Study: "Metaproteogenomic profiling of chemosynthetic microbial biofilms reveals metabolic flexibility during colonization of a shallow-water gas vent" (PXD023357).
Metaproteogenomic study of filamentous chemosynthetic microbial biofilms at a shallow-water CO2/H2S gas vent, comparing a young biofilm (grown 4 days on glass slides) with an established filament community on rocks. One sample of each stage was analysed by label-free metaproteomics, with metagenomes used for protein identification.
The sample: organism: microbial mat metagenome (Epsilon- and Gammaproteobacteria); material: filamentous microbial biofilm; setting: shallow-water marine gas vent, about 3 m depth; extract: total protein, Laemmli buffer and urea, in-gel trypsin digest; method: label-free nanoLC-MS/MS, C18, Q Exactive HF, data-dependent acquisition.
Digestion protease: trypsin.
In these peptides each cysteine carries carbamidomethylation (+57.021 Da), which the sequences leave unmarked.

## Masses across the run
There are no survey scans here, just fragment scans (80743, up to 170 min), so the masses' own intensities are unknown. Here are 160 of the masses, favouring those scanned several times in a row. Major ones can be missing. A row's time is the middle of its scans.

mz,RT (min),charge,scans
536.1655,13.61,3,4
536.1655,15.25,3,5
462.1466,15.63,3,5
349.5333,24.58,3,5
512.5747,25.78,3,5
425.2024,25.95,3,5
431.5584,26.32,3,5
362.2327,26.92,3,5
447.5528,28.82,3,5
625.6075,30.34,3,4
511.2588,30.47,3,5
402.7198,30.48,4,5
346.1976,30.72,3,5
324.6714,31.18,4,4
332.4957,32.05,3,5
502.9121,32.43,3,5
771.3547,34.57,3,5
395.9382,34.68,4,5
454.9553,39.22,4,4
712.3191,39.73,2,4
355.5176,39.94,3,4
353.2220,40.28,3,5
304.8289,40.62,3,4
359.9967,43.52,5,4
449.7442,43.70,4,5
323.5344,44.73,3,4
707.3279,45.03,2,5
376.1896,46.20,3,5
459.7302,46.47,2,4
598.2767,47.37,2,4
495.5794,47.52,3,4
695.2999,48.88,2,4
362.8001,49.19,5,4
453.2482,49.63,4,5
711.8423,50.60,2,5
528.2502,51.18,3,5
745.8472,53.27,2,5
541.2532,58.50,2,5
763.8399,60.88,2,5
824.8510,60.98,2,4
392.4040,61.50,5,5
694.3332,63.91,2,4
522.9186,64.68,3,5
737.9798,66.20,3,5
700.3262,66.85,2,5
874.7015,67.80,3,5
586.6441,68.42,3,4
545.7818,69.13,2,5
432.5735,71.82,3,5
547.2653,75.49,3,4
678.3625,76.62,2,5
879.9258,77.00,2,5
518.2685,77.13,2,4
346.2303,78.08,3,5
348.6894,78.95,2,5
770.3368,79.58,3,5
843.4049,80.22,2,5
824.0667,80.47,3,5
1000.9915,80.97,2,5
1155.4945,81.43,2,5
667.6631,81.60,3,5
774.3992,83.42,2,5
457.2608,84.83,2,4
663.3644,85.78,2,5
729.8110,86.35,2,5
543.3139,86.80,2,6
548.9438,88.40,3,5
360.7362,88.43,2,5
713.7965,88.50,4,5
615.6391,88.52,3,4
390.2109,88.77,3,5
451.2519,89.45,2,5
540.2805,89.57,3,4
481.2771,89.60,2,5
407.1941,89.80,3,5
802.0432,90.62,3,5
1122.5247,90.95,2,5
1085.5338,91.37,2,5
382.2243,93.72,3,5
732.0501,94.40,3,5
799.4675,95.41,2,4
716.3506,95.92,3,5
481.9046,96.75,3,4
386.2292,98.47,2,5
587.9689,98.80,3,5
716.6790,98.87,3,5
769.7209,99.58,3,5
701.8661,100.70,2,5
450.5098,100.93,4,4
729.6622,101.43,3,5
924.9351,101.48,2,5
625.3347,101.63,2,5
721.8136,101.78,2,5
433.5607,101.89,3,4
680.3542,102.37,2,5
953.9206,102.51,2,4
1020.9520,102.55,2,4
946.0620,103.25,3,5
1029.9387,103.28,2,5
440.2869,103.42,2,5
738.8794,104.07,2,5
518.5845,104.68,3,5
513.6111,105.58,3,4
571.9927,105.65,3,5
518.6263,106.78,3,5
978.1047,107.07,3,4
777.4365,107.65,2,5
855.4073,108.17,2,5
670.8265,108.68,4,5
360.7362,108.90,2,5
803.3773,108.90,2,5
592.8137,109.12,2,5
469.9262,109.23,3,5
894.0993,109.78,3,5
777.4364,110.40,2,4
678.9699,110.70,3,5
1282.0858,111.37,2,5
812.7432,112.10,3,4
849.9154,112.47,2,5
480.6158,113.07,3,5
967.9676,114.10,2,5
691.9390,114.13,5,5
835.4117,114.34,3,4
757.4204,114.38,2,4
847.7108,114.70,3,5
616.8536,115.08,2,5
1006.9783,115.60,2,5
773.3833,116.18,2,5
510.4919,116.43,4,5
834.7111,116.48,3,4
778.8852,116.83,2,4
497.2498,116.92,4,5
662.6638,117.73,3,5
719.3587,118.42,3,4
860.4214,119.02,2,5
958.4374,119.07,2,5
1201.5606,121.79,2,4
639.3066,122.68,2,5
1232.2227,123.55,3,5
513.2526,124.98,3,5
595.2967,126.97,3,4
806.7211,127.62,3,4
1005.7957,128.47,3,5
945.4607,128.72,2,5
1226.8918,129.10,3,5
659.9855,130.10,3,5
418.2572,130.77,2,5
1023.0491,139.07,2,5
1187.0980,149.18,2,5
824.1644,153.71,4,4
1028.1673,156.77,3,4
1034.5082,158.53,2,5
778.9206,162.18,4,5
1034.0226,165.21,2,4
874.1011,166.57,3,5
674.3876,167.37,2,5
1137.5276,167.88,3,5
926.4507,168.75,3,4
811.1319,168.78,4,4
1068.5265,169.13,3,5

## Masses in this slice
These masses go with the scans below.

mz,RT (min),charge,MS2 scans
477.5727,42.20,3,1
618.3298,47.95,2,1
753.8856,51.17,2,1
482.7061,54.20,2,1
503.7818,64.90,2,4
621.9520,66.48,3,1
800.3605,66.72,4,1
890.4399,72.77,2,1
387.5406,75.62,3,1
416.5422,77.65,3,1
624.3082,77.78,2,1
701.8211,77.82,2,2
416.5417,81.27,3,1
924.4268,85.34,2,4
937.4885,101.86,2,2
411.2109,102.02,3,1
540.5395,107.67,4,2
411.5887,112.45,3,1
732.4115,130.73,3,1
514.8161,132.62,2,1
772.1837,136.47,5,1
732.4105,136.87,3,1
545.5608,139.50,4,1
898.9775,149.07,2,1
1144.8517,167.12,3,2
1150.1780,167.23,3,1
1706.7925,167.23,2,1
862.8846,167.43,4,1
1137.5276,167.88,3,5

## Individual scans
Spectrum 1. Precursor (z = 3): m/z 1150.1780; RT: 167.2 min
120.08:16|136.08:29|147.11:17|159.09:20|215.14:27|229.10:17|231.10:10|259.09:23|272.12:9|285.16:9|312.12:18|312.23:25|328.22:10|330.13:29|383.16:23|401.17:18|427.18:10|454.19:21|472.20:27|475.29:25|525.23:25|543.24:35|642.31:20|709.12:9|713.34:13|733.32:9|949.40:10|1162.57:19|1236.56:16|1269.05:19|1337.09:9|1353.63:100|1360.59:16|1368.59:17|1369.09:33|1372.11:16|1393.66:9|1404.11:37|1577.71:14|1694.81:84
First choice: EEAAAAVAAESSTGTWTTVWTDLLTDM[Oxidation]EFYK, carrying a potassium ion in place of a proton (+37.956 Da) at an undetermined site - uncertain, 40%; something unlisted - uncertain, 60%
Matched peaks: 120.08 F immonium, 136.08 Y immonium, 147.11 y(1), 159.09 W immonium, 215.14 LT internal, 231.10 a(2), 259.09 b(2), 272.12 EAA internal, 285.16 AAAA internal, 312.12 b(3)-18, 328.22 LLT internal, 330.13 b(3), 383.16 b(4)-18, 401.17 b(4), 454.19 b(5)-18, 472.20 b(5), 525.23 b(6)-18, 543.24 b(6), 642.31 b(7), 713.34 b(8), 733.32 y(5), 949.40 y(7), 1368.59 y(23)(2+), 1369.09 y(23)(2+) M+1, 1372.11 y(24)-64(2+), 1404.11 y(24)(2+), 1577.71 y(12)

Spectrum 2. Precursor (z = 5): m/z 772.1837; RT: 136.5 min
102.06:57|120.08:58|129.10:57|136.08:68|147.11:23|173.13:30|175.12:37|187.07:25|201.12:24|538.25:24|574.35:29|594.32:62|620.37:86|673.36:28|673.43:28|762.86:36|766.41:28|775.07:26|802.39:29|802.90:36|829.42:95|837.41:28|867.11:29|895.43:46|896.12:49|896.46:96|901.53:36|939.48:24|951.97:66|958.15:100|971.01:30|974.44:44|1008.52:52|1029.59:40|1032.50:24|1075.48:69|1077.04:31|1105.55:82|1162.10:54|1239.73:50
First choice: EGKPTVNEEGESLYLGHLLADEELRN[Deamidated]SLSEEQIR via the M+1 peak - outside chance, 35%; EGKPTVNEEGESLYLGHLLADEELRNSLSEEQ[Deamidated]IR via the M+1 peak - outside chance, 5%; something unlisted - uncertain, 60%
Matched peaks for the leading candidate: 102.06 a(1), 136.08 Y immonium, 173.13 TV-28 internal, 175.12 y(1), 187.07 b(2), 201.12 TV internal, 594.32 b(6)-18, 673.36 y(11)(2+), 775.07 y(20)(3+), 802.39 y(13)(2+), 802.90 y(13)(2+) M+1, 829.42 y(21)(3+), 837.41 b(8)-18, 867.11 y(22)(3+), 895.43 y(15)(2+), 896.12 y(23)(3+), 896.46 y(23)(3+) M+1, 951.97 y(16)(2+), 958.15 y(25)(3+), 1008.52 y(17)(2+), 1077.04 y(18)(2+), 1105.55 y(19)(2+), 1162.10 y(20)(2+)

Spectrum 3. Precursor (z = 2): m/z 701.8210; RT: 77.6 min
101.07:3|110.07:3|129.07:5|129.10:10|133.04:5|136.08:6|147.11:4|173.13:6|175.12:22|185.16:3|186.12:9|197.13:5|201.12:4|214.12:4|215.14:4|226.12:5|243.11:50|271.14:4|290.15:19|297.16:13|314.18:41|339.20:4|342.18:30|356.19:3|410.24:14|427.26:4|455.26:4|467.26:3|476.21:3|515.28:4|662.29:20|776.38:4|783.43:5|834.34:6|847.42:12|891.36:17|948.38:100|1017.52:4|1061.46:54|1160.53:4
First choice: AGNVIGGGDWADDR - secure, 99%
Matched peaks: 101.07 a(2), 129.07 b(2), 175.12 y(1), 186.12 NV-28 internal, 214.12 NV internal, 243.11 b(3), 271.14 GNV internal, 290.15 y(2), 314.18 a(4), 342.18 b(4), 427.26 a(5), 455.26 b(5), 476.21 y(4), 662.29 y(5), 834.34 y(7), 891.36 y(8), 948.38 y(9), 1061.46 y(10), 1160.53 y(11)

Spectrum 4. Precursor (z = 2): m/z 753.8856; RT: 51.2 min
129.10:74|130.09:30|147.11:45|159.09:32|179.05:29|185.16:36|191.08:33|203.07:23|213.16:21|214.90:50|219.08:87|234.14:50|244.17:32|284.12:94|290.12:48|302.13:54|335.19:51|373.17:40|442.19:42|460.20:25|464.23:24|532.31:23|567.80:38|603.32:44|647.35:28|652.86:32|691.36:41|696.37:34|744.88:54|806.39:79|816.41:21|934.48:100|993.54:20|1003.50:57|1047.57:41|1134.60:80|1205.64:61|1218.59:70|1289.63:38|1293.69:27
First choice: DSIGSLKDGAVETSK - probable, 95%
Matched peaks: 129.10 y(1)-18, 130.09 y(1)-17, 147.11 y(1), 203.07 b(2), 234.14 y(2), 335.19 y(3), 373.17 b(4), 442.19 b(5)-18, 460.20 b(5), 464.23 y(4), 567.80 y(11)(2+), 652.86 y(13)(2+), 691.36 y(7), 696.37 y(14)(2+), 744.88 prec-18(2+), 806.39 y(8), 816.41 b(8), 934.48 y(9), 1047.57 y(10), 1134.60 y(11)

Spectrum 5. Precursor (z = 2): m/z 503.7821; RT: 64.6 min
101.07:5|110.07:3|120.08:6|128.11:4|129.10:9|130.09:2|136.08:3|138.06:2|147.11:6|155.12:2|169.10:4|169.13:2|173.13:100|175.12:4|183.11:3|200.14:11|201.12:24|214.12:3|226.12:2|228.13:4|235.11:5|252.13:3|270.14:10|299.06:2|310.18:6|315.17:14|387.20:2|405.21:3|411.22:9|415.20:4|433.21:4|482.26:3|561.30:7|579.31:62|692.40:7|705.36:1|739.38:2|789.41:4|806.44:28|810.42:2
First choice: TVNIPATYK - secure, 99%
Matched peaks: 129.10 y(1)-18, 130.09 y(1)-17, 136.08 Y immonium, 147.11 y(1), 169.10 PA internal, 173.13 a(2), 183.11 b(2)-18, 200.14 NI-28 internal, 201.12 b(2), 214.12 VN internal, 228.13 NI internal, 252.13 PAT-18 internal, 270.14 PAT internal, 310.18 y(2), 315.17 b(3), 411.22 y(3), 433.21 PATY internal, 482.26 y(4), 561.30 y(5)-18, 579.31 y(5), 692.40 y(6), 789.41 y(7)-17, 806.44 y(7)

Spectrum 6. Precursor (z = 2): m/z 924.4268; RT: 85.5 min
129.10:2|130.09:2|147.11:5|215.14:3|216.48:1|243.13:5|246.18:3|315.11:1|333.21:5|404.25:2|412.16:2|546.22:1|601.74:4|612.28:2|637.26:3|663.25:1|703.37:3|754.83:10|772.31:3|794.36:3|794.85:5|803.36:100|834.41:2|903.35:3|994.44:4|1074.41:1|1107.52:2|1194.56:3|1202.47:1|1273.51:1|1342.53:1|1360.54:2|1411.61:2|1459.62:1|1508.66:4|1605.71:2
First choice: IEPPGCSLCMGNQASVK - secure, 99%
Matched peaks: 129.10 y(1)-18, 130.09 y(1)-17, 147.11 y(1), 215.14 a(2), 243.13 b(2), 246.18 y(2), 315.11 PGC internal, 333.21 y(3), 404.25 y(4), 412.16 PPGC internal, 612.28 PPGCSL internal, 703.37 y(7), 754.83 y(14)(2+), 794.36 y(15)-18(2+), 794.85 y(15)-17(2+), 803.36 y(15)(2+), 834.41 y(8), 994.44 y(9), 1107.52 y(10), 1194.56 y(11), 1411.61 y(13), 1508.66 y(14), 1605.71 y(15)

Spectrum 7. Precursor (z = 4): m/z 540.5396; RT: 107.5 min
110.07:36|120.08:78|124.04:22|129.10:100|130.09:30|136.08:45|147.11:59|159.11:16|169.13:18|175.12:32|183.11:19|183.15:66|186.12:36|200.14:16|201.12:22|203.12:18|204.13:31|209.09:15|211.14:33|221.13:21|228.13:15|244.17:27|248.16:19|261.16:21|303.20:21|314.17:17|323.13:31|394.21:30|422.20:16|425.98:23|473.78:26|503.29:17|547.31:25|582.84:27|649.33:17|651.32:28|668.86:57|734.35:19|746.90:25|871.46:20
First choice: EPNVNLGVGDAFGRPPHVVGK - probable, 90%
Matched peaks: 110.07 H immonium, 120.08 F immonium, 129.10 y(1)-18, 130.09 y(1)-17, 147.11 y(1), 186.12 y(2)-18, 200.14 NL-28 internal, 204.13 y(2), 209.09 b(2)-18, 228.13 NL internal, 303.20 y(3), 323.13 b(3)-18, 422.20 b(4)-18, 473.78 y(9)(2+), 547.31 y(10)(2+), 582.84 y(11)(2+), 649.33 b(6)-18, 668.86 y(13)(2+), 746.90 y(15)(2+)

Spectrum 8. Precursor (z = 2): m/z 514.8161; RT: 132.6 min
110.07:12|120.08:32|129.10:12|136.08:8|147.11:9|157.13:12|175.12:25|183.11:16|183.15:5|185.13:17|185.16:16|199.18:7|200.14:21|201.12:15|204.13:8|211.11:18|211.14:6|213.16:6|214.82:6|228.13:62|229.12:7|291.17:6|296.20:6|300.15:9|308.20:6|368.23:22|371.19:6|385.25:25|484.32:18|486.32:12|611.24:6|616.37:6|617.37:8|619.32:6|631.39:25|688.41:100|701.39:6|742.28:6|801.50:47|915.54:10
First choice: LNIGFVPIR - secure, 99%
Matched peaks: 120.08 F immonium, 175.12 y(1), 183.15 PI-28 internal, 200.14 a(2), 211.11 b(2)-17, 211.14 PI internal, 228.13 b(2), 368.23 y(3)-17, 385.25 y(3), 484.32 y(4), 631.39 y(5), 688.41 y(6), 801.50 y(7), 915.54 y(8)

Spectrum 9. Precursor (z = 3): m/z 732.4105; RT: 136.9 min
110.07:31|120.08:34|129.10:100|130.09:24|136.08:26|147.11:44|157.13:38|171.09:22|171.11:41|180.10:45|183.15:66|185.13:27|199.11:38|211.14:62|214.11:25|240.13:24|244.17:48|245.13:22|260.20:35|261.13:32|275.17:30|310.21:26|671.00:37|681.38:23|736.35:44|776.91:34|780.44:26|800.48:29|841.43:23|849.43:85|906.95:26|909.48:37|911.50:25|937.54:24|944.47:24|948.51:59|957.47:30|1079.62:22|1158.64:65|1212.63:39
First choice: LM[Oxidation]IHGLVEKPIVLTMDELK - secure, 99%
Matched peaks: 110.07 H immonium, 129.10 y(1)-18, 130.09 y(1)-17, 147.11 y(1), 260.20 y(2), 261.13 b(2), 310.21 b(3)-64, 681.38 b(6), 736.35 y(6), 780.44 b(7), 849.43 y(7), 909.48 b(8), 911.50 y(16)(2+), 948.51 y(8), 1158.64 y(10)

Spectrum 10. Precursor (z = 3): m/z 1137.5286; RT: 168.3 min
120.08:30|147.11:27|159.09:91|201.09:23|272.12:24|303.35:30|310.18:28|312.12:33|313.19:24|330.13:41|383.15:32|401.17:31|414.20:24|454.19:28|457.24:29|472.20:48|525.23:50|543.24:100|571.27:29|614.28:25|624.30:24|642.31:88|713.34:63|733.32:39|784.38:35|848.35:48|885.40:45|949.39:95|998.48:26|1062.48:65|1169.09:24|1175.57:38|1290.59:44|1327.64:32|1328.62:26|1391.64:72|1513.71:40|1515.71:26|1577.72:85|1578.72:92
First choice: EEAAAAVAAESSTGTWTTVWTDLLTDM[Oxidation]EFYK - secure, 99%
Matched peaks: 120.08 F immonium, 147.11 y(1), 159.09 W immonium, 201.09 EA internal, 272.12 EAA internal, 310.18 y(2), 312.12 b(3)-18, 313.19 AAAV internal, 330.13 b(3), 383.15 b(4)-18, 401.17 b(4), 454.19 b(5)-18, 457.24 y(3), 472.20 b(5), 525.23 b(6)-18, 543.24 b(6), 624.30 b(7)-18, 642.31 b(7), 713.34 b(8), 733.32 y(5), 784.38 b(9), 848.35 y(6), 885.40 y(7)-64, 949.39 y(7), 998.48 y(8)-64, 1062.48 y(8), 1175.57 y(9), 1290.59 y(10), 1327.64 y(11)-64, 1391.64 y(11), 1513.71 y(12)-64, 1577.72 y(12), 1578.72 y(12) M+1

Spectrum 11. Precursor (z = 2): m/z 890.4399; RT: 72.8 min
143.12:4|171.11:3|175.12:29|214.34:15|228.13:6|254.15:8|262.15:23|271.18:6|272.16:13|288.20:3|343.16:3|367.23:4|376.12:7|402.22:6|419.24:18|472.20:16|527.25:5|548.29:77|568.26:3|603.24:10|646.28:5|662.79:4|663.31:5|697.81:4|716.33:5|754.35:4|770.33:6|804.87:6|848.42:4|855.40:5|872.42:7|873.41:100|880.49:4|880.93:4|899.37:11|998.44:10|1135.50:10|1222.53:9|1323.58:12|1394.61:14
First choice: GITIATSHVEYESDTR via the M+1 peak - probable, 90%
Matched peaks: 143.12 a(2), 171.11 b(2), 175.12 y(1), 254.15 b(3)-18, 272.16 b(3), 367.23 b(4)-18, 568.26 y(9)(2+), 697.81 y(12)(2+), 754.35 y(13)(2+), 770.33 y(6), 804.87 y(14)(2+), 880.49 b(9), 880.93 prec-18(2+), 899.37 y(7), 998.44 y(8), 1135.50 y(9), 1222.53 y(10), 1323.58 y(11), 1394.61 y(12)

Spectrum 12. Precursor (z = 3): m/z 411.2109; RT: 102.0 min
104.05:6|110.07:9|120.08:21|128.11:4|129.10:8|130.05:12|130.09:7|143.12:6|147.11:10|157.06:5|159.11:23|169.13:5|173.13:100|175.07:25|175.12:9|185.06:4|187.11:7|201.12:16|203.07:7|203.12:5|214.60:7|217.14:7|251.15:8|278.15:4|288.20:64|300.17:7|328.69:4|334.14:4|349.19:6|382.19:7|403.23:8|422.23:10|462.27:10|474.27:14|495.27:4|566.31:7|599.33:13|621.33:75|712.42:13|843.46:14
First choice: DSSVMLHLAMK - secure, 99%
Matched peaks: 104.05 M immonium, 110.07 H immonium, 129.10 y(1)-18, 130.09 y(1)-17, 147.11 y(1), 175.07 a(2), 185.06 b(2)-18, 203.07 b(2), 278.15 y(2), 300.17 y(5)(2+), 349.19 y(3), 382.19 MLH internal, 422.23 y(7)(2+), 462.27 y(4), 495.27 MLHL internal, 599.33 y(5), 712.42 y(6), 843.46 y(7)

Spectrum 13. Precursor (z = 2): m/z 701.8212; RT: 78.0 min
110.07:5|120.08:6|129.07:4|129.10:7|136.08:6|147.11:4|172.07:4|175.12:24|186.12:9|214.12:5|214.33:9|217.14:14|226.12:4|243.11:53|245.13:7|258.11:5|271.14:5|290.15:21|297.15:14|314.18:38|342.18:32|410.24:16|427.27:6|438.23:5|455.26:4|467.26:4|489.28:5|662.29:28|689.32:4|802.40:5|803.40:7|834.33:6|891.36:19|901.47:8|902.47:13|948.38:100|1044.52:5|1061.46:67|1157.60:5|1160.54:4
The same precursor as scan 3 and at about the same time. Recurring here: that scan's y(1), y(2), y(5), y(7), y(8), y(9), y(10) and y(11).
First choice: AGNVIGGGDWADDR - secure, 99%
Matched peaks: 129.07 b(2), 172.07 GN internal, 175.12 y(1), 186.12 NV-28 internal, 214.12 NV internal, 243.11 b(3), 271.14 GNV internal, 290.15 y(2), 314.18 a(4), 342.18 b(4), 427.27 a(5), 438.23 b(5)-17, 455.26 b(5), 662.29 y(5), 834.33 y(7), 891.36 y(8), 948.38 y(9), 1061.46 y(10), 1160.54 y(11)

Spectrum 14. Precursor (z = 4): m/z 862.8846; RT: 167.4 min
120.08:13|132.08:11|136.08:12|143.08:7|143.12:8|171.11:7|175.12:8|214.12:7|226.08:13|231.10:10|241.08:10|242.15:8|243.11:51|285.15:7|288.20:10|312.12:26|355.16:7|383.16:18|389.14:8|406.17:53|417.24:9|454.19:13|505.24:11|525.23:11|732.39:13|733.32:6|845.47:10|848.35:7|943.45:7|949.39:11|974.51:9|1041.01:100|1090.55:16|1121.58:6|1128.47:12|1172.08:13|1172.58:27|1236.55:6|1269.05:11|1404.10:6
First choice: EEAAAAVAAESSTGTWTTVWTDLLTDM[Oxidation]EFYK with a potassium ion in place of a proton (+37.956 Da); the site is not settled - uncertain, 40%; something unlisted - uncertain, 60%
Matched peaks: 120.08 F immonium, 136.08 Y immonium, 214.12 AAA internal, 231.10 a(2), 241.08 b(2)-18, 242.15 AAV internal, 285.15 AAAA internal, 312.12 b(3)-18, 383.16 b(4)-18, 454.19 b(5)-18, 525.23 b(6)-18, 733.32 y(5), 848.35 y(6), 949.39 y(7), 1404.10 y(24)(2+)

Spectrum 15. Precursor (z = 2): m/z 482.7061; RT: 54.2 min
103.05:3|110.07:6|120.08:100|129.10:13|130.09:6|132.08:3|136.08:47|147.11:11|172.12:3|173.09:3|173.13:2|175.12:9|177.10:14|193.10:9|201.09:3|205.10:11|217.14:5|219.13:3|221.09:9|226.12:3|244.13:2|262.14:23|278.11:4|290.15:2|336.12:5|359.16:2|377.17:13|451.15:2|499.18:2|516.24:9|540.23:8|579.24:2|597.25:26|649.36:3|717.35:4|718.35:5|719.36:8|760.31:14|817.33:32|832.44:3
First choice: FGYGYDDK - secure, 99%
Matched peaks: 120.08 F immonium, 129.10 y(1)-18, 130.09 y(1)-17, 136.08 Y immonium, 147.11 y(1), 177.10 a(2), 193.10 GY-28 internal, 205.10 b(2), 221.09 GY internal, 244.13 y(2)-18, 262.14 y(2), 278.11 GYG internal, 336.12 GYD internal, 359.16 y(3)-18, 377.17 y(3), 451.15 GYDD internal, 499.18 YGYD internal, 540.23 y(4), 579.24 y(5)-18, 597.25 y(5), 760.31 y(6), 817.33 y(7)

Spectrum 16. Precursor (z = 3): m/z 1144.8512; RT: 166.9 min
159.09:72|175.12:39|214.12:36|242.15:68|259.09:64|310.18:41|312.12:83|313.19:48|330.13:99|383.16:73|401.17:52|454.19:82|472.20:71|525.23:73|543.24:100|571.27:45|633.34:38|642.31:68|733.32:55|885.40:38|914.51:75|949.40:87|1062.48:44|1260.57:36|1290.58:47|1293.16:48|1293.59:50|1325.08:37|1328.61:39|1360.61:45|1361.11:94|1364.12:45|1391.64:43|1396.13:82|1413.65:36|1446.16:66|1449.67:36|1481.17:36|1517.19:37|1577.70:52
Relative to scan 10, the neutral mass is about 21.97 Da heavier. Recurring here: that scan's b(7), y(2), y(5), y(7), y(8), y(10), y(11) and y(12).
First choice: EEAAAAVAAESSTGTWTTVWTDLLTDM[Oxidation]EFYK and a sodium ion in place of a proton (+21.982 Da), position not fixed by the fragments - probable, 90%
Matched peaks: 159.09 W immonium, 214.12 AAA internal, 242.15 AAV internal, 259.09 b(2), 310.18 y(2), 312.12 b(3)-18, 313.19 AAAV internal, 330.13 b(3), 383.16 b(4)-18, 401.17 b(4), 454.19 b(5)-18, 472.20 b(5), 525.23 b(6)-18, 543.24 b(6), 642.31 b(7), 733.32 y(5), 885.40 y(7)-64, 949.40 y(7), 1062.48 y(8), 1290.58 y(10), 1325.08 y(22)(2+), 1328.61 y(23)-64(2+), 1360.61 y(23)(2+), 1361.11 y(23)(2+) M+1, 1364.12 y(24)-64(2+), 1391.64 y(11), 1396.13 y(24)(2+), 1481.17 y(26)(2+), 1577.70 y(12)

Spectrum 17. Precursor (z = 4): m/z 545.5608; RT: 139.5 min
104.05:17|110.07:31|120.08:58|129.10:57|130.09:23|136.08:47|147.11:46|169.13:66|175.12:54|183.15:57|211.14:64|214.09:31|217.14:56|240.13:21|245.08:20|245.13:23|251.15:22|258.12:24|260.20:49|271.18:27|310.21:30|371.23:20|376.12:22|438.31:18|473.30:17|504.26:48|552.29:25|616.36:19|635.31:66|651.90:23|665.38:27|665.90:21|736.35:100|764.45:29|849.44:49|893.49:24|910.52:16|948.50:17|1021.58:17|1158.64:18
Against scan 9, the neutral mass is about 16.00 Da lighter. Recurring here: scan 9's y(1), y(2), y(6), y(7), y(8) and y(10). Moved by the same mass: that scan's b(2) to 245.13, b(6) to 665.38, b(7) to 764.45, b(8) to 893.49.
First choice: LMIHGLVEKPIVLTMDELK - secure, 99%
Matched peaks: 104.05 M immonium, 110.07 H immonium, 129.10 y(1)-18, 130.09 y(1)-17, 147.11 y(1), 183.15 PI-28 internal, 211.14 PI internal, 217.14 a(2), 245.08 DE internal, 245.13 b(2), 251.15 IH internal, 260.20 y(2), 310.21 PIV internal, 371.23 y(3)-18, 376.12 MDE internal, 438.31 KPIV internal, 504.26 y(4), 552.29 b(5), 616.36 b(11)(2+), 635.31 y(5), 665.38 b(6), 665.90 b(12)(2+), 736.35 y(6), 764.45 b(7), 849.44 y(7), 893.49 b(8), 948.50 y(8), 1021.58 b(9), 1158.64 y(10)

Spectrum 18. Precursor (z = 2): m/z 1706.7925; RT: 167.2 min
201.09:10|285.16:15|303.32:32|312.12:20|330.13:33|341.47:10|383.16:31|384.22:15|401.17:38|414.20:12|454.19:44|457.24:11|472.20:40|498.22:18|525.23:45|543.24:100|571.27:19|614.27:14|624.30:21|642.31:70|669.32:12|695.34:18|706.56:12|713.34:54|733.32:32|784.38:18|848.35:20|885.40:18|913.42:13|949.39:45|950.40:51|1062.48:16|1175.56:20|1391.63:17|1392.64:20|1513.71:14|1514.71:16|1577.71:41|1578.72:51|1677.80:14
First choice: EEAAAAVAAESSTGTWTTVWTDLLTDM[Oxidation]EFYK via the M+2 peak - secure, 99%
Matched peaks: 201.09 EA internal, 285.16 AAAA internal, 312.12 b(3)-18, 330.13 b(3), 383.16 b(4)-18, 401.17 b(4), 454.19 b(5)-18, 457.24 y(3), 472.20 b(5), 525.23 b(6)-18, 543.24 b(6), 624.30 b(7)-18, 642.31 b(7), 669.32 y(5)-64, 695.34 b(8)-18, 713.34 b(8), 733.32 y(5), 784.38 b(9), 848.35 y(6), 885.40 y(7)-64, 913.42 b(10), 949.39 y(7), 950.40 y(7) M+1, 1062.48 y(8), 1175.56 y(9), 1391.63 y(11), 1392.64 y(11) M+1, 1513.71 y(12)-64, 1514.71 y(12)-64 M+1, 1577.71 y(12), 1578.72 y(12) M+1

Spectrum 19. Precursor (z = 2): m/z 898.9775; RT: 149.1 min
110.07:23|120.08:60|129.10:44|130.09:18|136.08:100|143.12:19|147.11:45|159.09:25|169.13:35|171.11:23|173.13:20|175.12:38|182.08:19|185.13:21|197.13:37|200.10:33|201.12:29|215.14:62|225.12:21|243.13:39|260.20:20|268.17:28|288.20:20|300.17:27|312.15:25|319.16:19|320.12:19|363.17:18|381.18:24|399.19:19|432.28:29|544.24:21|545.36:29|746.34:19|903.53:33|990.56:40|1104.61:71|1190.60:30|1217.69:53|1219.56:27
First choice: ELSSYLNSGMAVLTAIK - secure, 99%
Matched peaks: 129.10 y(1)-18, 130.09 y(1)-17, 136.08 Y immonium, 143.12 AV-28 internal, 147.11 y(1), 171.11 AV internal, 173.13 LS-28 internal, 185.13 AI internal, 201.12 LS internal, 215.14 a(2), 225.12 b(2)-18, 243.13 b(2), 260.20 y(2), 312.15 b(3)-18, 399.19 b(4)-18, 432.28 y(4), 545.36 y(5), 903.53 y(9), 990.56 y(10), 1104.61 y(11), 1217.69 y(12)

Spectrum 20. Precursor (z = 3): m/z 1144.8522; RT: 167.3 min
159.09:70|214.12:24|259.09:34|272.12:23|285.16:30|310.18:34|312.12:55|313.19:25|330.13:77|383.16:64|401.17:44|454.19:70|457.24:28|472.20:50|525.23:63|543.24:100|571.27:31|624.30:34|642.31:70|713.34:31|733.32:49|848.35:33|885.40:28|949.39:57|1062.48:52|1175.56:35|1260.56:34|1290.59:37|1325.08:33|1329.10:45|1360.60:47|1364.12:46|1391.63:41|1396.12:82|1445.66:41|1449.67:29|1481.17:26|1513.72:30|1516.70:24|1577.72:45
First choice: no reliable match

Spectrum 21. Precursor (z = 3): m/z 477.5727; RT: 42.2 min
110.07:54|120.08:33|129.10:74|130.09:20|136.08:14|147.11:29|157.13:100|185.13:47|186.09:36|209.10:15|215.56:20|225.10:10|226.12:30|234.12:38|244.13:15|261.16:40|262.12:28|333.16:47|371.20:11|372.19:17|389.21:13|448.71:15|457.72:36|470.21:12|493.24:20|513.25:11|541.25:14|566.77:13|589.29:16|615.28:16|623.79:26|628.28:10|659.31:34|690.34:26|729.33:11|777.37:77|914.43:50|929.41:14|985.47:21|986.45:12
First choice: LANFAHSTAEQNK - secure, 99%
Matched peaks: 110.07 H immonium, 120.08 F immonium, 129.10 y(1)-18, 130.09 y(1)-17, 147.11 y(1), 157.13 a(2), 185.13 b(2), 186.09 AN internal, 209.10 AH internal, 225.10 HS internal, 234.12 NF-28 internal, 244.13 y(2)-17, 261.16 y(2), 262.12 NF internal, 333.16 ANF internal, 371.20 y(3)-18, 372.19 y(3)-17, 389.21 y(3), 448.71 b(9)-17(2+), 457.72 y(8)(2+), 470.21 NFAH internal, 493.24 y(9)(2+), 566.77 y(10)(2+), 589.29 y(5), 615.28 y(11)-17(2+), 623.79 y(11)(2+), 659.31 y(12)(2+), 690.34 y(6), 777.37 y(7), 914.43 y(8), 985.47 y(9)

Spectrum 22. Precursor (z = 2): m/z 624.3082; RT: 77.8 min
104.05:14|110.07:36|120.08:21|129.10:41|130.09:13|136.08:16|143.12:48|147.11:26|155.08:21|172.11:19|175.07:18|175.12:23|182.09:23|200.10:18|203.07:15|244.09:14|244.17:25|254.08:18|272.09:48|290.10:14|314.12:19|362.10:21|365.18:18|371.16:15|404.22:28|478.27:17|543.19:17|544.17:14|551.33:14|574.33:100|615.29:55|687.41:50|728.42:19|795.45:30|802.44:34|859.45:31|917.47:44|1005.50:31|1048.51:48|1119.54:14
Relative to scan 12, this peptide measures about 15.99 Da heavier. The peaks in common include that scan's b(2) and y(1). Moved by the same mass: scan 12's y(3) to 365.18, y(4) to 478.27, y(7) to 859.45.
First choice: DSSVMLHLAM[Oxidation]K - secure, 99%
Matched peaks: 104.05 M immonium, 110.07 H immonium, 129.10 y(1)-18, 130.09 y(1)-17, 147.11 y(1), 175.07 a(2), 203.07 b(2), 272.09 b(3)-18, 290.10 b(3), 365.18 y(3), 371.16 b(4)-18, 478.27 y(4), 551.33 y(5)-64, 795.45 y(7)-64, 859.45 y(7)

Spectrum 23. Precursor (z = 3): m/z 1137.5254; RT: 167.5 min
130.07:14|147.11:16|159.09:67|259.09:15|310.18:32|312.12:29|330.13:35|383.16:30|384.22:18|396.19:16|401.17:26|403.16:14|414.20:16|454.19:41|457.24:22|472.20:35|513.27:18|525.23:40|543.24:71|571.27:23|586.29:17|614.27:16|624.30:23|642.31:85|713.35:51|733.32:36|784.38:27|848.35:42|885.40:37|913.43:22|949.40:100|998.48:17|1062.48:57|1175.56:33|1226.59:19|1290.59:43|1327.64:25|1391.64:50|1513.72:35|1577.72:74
The same precursor as scan 10. Recurring here: scan 10's y(5), y(6), y(7), y(8), y(9), y(10), y(11) and y(12).
First choice: EEAAAAVAAESSTGTWTTVWTDLLTDM[Oxidation]EFYK - secure, 99%
Matched peaks: 147.11 y(1), 159.09 W immonium, 259.09 b(2), 310.18 y(2), 312.12 b(3)-18, 330.13 b(3), 383.16 b(4)-18, 401.17 b(4), 403.16 WTD internal, 454.19 b(5)-18, 457.24 y(3), 472.20 b(5), 525.23 b(6)-18, 543.24 b(6), 586.29 y(4), 624.30 b(7)-18, 642.31 b(7), 713.35 b(8), 733.32 y(5), 784.38 b(9), 848.35 y(6), 885.40 y(7)-64, 913.43 b(10), 949.40 y(7), 998.48 y(8)-64, 1062.48 y(8), 1175.56 y(9), 1226.59 y(10)-64, 1290.59 y(10), 1327.64 y(11)-64, 1391.64 y(11), 1513.72 y(12)-64, 1577.72 y(12)

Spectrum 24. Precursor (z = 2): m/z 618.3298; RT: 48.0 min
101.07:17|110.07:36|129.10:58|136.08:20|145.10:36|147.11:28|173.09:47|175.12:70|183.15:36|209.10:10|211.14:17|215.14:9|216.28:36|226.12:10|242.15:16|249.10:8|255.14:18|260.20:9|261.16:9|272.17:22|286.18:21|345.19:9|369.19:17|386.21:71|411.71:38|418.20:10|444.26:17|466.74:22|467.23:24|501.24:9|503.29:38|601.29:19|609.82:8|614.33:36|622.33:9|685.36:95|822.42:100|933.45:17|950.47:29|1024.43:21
First choice: TAIQHALDNPR - secure, 99%
Matched peaks: 101.07 Q immonium, 110.07 H immonium, 145.10 a(2), 173.09 b(2), 175.12 y(1), 209.10 HA internal, 242.15 IQ internal, 255.14 y(2)-17, 272.17 y(2), 286.18 b(3), 369.19 y(3)-17, 386.21 y(3), 411.71 y(7)(2+), 466.74 y(8)-18(2+), 467.23 y(8)-17(2+), 501.24 y(4), 609.82 prec-17(2+), 614.33 y(5), 622.33 b(6), 685.36 y(6), 822.42 y(7), 933.45 y(8)-17, 950.47 y(8)

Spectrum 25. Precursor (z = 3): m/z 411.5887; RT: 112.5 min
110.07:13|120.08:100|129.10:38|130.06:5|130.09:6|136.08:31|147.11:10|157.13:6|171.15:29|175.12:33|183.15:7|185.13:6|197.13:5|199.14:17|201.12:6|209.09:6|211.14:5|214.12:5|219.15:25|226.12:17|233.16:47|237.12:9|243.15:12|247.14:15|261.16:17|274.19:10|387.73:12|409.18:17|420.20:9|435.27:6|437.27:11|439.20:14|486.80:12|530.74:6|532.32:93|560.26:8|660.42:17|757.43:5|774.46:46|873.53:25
First choice: LFVVNKPIFR - secure, 99%
Matched peaks: 120.08 F immonium, 171.15 VV-28 internal, 175.12 y(1), 183.15 PI-28 internal, 199.14 VV internal, 211.14 PI internal, 214.12 VN internal, 219.15 FV-28 internal, 233.16 a(2), 243.15 NK internal, 247.14 FV internal, 261.16 b(2), 387.73 y(6)(2+), 435.27 y(3), 437.27 y(7)(2+), 486.80 y(8)(2+), 532.32 y(4), 660.42 y(5), 757.43 y(6)-17, 774.46 y(6), 873.53 y(7)

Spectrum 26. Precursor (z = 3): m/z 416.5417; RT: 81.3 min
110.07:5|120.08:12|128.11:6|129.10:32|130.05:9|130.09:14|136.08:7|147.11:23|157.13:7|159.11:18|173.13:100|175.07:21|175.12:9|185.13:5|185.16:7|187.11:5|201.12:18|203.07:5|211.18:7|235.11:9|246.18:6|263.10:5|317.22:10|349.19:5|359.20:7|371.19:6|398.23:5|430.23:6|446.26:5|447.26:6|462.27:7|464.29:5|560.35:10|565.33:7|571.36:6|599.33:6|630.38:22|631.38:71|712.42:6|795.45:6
Against scan 12, the neutral mass is about 15.99 Da heavier. Shared peaks include scan 12's b(2), y(1), y(3), y(4), y(5) and y(6). Moved by the same mass, divided by the ion's charge: scan 12's y(7)(2+) to 430.23.
First choice: DSSVM[Oxidation]LHLAMK - secure, 99%
Matched peaks: 110.07 H immonium, 129.10 y(1)-18, 130.09 y(1)-17, 147.11 y(1), 175.07 a(2), 203.07 b(2), 349.19 y(3), 398.23 y(7)-64(2+), 430.23 y(7)(2+), 462.27 y(4), 599.33 y(5), 712.42 y(6), 795.45 y(7)-64

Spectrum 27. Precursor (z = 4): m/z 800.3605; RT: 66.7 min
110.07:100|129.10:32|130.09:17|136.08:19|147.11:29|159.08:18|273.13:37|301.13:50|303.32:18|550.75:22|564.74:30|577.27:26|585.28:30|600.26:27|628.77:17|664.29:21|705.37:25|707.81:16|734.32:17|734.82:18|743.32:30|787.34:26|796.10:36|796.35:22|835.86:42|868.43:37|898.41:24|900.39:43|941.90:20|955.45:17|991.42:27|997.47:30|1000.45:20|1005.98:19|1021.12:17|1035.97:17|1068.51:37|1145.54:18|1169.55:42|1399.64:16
First choice: HYDSGVQFGHAGASANAESE[Methyl]TAEYKNNAMK - probable, 85%; something unlisted - outside chance, 15%
Matched peaks: 110.07 H immonium, 129.10 y(1)-18, 130.09 y(1)-17, 136.08 Y immonium, 147.11 y(1), 159.08 AS internal, 273.13 a(2), 301.13 b(2), 564.74 b(10)(2+), 577.27 y(5), 585.28 y(10)(2+), 600.26 b(11)(2+), 628.77 b(12)(2+), 664.29 b(13)(2+), 705.37 y(6), 707.81 b(14)(2+), 734.32 b(15)-18(2+), 734.82 b(15)-18(2+) M+1, 743.32 b(15)(2+), 787.34 b(7), 796.10 prec-17(4+), 796.35 prec-17(4+) M+1, 835.86 b(17)(2+), 868.43 y(7), 900.39 b(18)(2+), 991.42 b(9), 997.47 y(8), 1000.45 y(19)(2+), 1021.12 y(29)(3+), 1035.97 y(20)(2+), 1068.51 y(9), 1169.55 y(10), 1399.64 y(12)

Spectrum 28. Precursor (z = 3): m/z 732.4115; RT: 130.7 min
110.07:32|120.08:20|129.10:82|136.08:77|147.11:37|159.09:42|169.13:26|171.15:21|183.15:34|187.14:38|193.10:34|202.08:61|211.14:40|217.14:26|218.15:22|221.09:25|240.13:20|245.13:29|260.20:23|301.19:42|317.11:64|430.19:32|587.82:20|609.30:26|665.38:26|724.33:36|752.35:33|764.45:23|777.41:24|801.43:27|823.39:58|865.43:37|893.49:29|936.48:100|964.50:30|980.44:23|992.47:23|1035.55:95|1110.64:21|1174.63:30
Against scan 17, the neutral mass is about 16.00 Da heavier. Recurring here: that scan's b(2), b(6), b(7), b(8), y(1) and y(2). Moved by the same mass: that scan's y(6) to 752.35, y(7) to 865.43, y(8) to 964.50, y(10) to 1174.63.
First choice: LMIHGLVEKPIVLTM[Oxidation]DELK - secure, 99%
Matched peaks: 110.07 H immonium, 129.10 y(1)-18, 147.11 y(1), 217.14 a(2), 245.13 b(2), 260.20 y(2), 587.82 y(10)(2+), 665.38 b(6), 752.35 y(6), 764.45 b(7), 801.43 y(7)-64, 865.43 y(7), 893.49 b(8), 964.50 y(8), 1110.64 y(10)-64, 1174.63 y(10)

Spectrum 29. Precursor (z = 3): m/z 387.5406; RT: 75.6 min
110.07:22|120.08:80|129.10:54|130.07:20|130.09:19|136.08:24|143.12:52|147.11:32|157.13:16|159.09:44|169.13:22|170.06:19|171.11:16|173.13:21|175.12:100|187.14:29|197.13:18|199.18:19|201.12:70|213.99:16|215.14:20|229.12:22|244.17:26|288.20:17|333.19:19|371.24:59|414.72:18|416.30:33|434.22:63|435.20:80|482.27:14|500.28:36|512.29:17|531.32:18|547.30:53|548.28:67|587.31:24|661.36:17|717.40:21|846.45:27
First choice: GSGIEWDLRK - secure, 98%
Matched peaks: 129.10 y(1)-18, 130.09 y(1)-17, 147.11 y(1), 159.09 W immonium, 414.72 y(6)-18(2+), 416.30 y(3), 531.32 y(4), 717.40 y(5), 846.45 y(6)

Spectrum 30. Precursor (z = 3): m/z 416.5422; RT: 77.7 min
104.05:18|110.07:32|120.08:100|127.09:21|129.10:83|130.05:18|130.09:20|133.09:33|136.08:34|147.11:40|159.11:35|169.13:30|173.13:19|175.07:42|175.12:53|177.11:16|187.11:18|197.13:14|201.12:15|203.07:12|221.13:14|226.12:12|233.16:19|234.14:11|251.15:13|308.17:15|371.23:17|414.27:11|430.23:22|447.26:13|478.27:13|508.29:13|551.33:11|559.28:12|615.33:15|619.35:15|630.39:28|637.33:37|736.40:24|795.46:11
The same precursor as scan 26, but 4 min earlier. A modification may sit on another residue here, which would move the fragments between the two sites. Recurring here: that scan's b(2), y(1) and y(7)(2+).
First choice: DSSVMLHLAM[Oxidation]K - secure, 99%
Matched peaks: 104.05 M immonium, 110.07 H immonium, 129.10 y(1)-18, 130.09 y(1)-17, 147.11 y(1), 175.07 a(2), 203.07 b(2), 308.17 y(5)(2+), 414.27 y(4)-64, 430.23 y(7)(2+), 478.27 y(4), 551.33 y(5)-64, 615.33 y(5), 795.46 y(7)-64

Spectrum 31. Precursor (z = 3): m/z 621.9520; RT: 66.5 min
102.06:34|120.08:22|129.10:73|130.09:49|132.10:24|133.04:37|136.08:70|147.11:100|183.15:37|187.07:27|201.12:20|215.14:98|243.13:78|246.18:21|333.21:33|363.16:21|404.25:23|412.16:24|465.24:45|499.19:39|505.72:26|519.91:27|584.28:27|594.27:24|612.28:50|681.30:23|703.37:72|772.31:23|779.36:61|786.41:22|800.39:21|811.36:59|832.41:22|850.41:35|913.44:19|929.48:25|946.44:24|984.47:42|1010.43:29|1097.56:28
Compared with scan 6, the neutral mass is about 16.00 Da heavier. Shared peaks include scan 6's b(2), y(1), y(2), y(3), y(4) and y(7). Shifted by that mass, divided by the ion's charge: that scan's y(8) to 850.41, y(9) to 1010.43, y(15)(2+) to 811.36.
First choice: IEPPGCSLCM[Oxidation]GNQASVK - secure, 99%
Matched peaks: 102.06 E immonium, 129.10 y(1)-18, 130.09 y(1)-17, 133.04 C(cam) immonium, 147.11 y(1), 201.12 SL internal, 215.14 a(2), 243.13 b(2), 246.18 y(2), 333.21 y(3), 404.25 y(4), 412.16 PPGC internal, 499.19 PPGCS internal, 505.72 y(9)(2+), 612.28 PPGCSL internal, 703.37 y(7), 779.36 y(15)-64(2+), 786.41 y(8)-64, 811.36 y(15)(2+), 850.41 y(8), 946.44 y(9)-64, 1010.43 y(9)

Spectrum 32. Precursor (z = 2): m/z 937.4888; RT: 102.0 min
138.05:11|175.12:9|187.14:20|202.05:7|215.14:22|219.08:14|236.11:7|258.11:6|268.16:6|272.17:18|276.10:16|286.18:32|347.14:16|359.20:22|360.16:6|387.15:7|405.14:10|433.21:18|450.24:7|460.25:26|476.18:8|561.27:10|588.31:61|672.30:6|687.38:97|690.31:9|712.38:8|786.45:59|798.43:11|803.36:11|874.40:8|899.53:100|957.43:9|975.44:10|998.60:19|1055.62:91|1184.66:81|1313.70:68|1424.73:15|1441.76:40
First choice: no peptide assigned

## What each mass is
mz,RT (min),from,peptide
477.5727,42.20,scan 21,LANFAHSTAEQNK
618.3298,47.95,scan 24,TAIQHALDNPR
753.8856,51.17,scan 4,DSIGSLKDGAVETSK
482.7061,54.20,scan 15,FGYGYDDK
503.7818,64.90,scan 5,TVNIPATYK
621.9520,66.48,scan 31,IEPPGCSLCM[Oxidation]GNQASVK
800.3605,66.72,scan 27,HYDSGVQFGHAGASANAESE[Methyl]TAEYKNNAMK
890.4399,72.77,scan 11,GITIATSHVEYESDTR via the M+1 peak
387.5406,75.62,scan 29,GSGIEWDLRK
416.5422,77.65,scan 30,DSSVMLHLAM[Oxidation]K
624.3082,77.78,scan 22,DSSVMLHLAM[Oxidation]K
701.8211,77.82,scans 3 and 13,AGNVIGGGDWADDR
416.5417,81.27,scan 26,DSSVM[Oxidation]LHLAMK
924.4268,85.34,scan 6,IEPPGCSLCMGNQASVK
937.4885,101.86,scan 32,unassigned
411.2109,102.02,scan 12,DSSVMLHLAMK
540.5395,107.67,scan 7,EPNVNLGVGDAFGRPPHVVGK
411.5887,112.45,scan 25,LFVVNKPIFR
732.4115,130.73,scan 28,LMIHGLVEKPIVLTM[Oxidation]DELK
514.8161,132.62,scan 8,LNIGFVPIR
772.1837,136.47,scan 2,EGKPTVNEEGESLYLGHLLADEELRN[Deamidated]SLSEEQIR via the M+1 peak (only a guess)
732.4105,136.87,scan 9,LM[Oxidation]IHGLVEKPIVLTMDELK
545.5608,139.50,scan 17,LMIHGLVEKPIVLTMDELK
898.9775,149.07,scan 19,ELSSYLNSGMAVLTAIK
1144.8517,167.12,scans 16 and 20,"EEAAAAVAAESSTGTWTTVWTDLLTDM[Oxidation]EFYK, carrying a sodium ion in place of a proton (+21.982 Da) at an undetermined site"
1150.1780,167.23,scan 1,"EEAAAAVAAESSTGTWTTVWTDLLTDM[Oxidation]EFYK plus a potassium ion in place of a proton (+37.956 Da), site not determined (only a guess)"
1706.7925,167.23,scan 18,EEAAAAVAAESSTGTWTTVWTDLLTDM[Oxidation]EFYK via the M+2 peak
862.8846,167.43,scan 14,EEAAAAVAAESSTGTWTTVWTDLLTDM[Oxidation]EFYK with a potassium ion in place of a proton (+37.956 Da) (unlocalised) (only a guess)
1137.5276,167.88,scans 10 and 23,EEAAAAVAAESSTGTWTTVWTDLLTDM[Oxidation]EFYK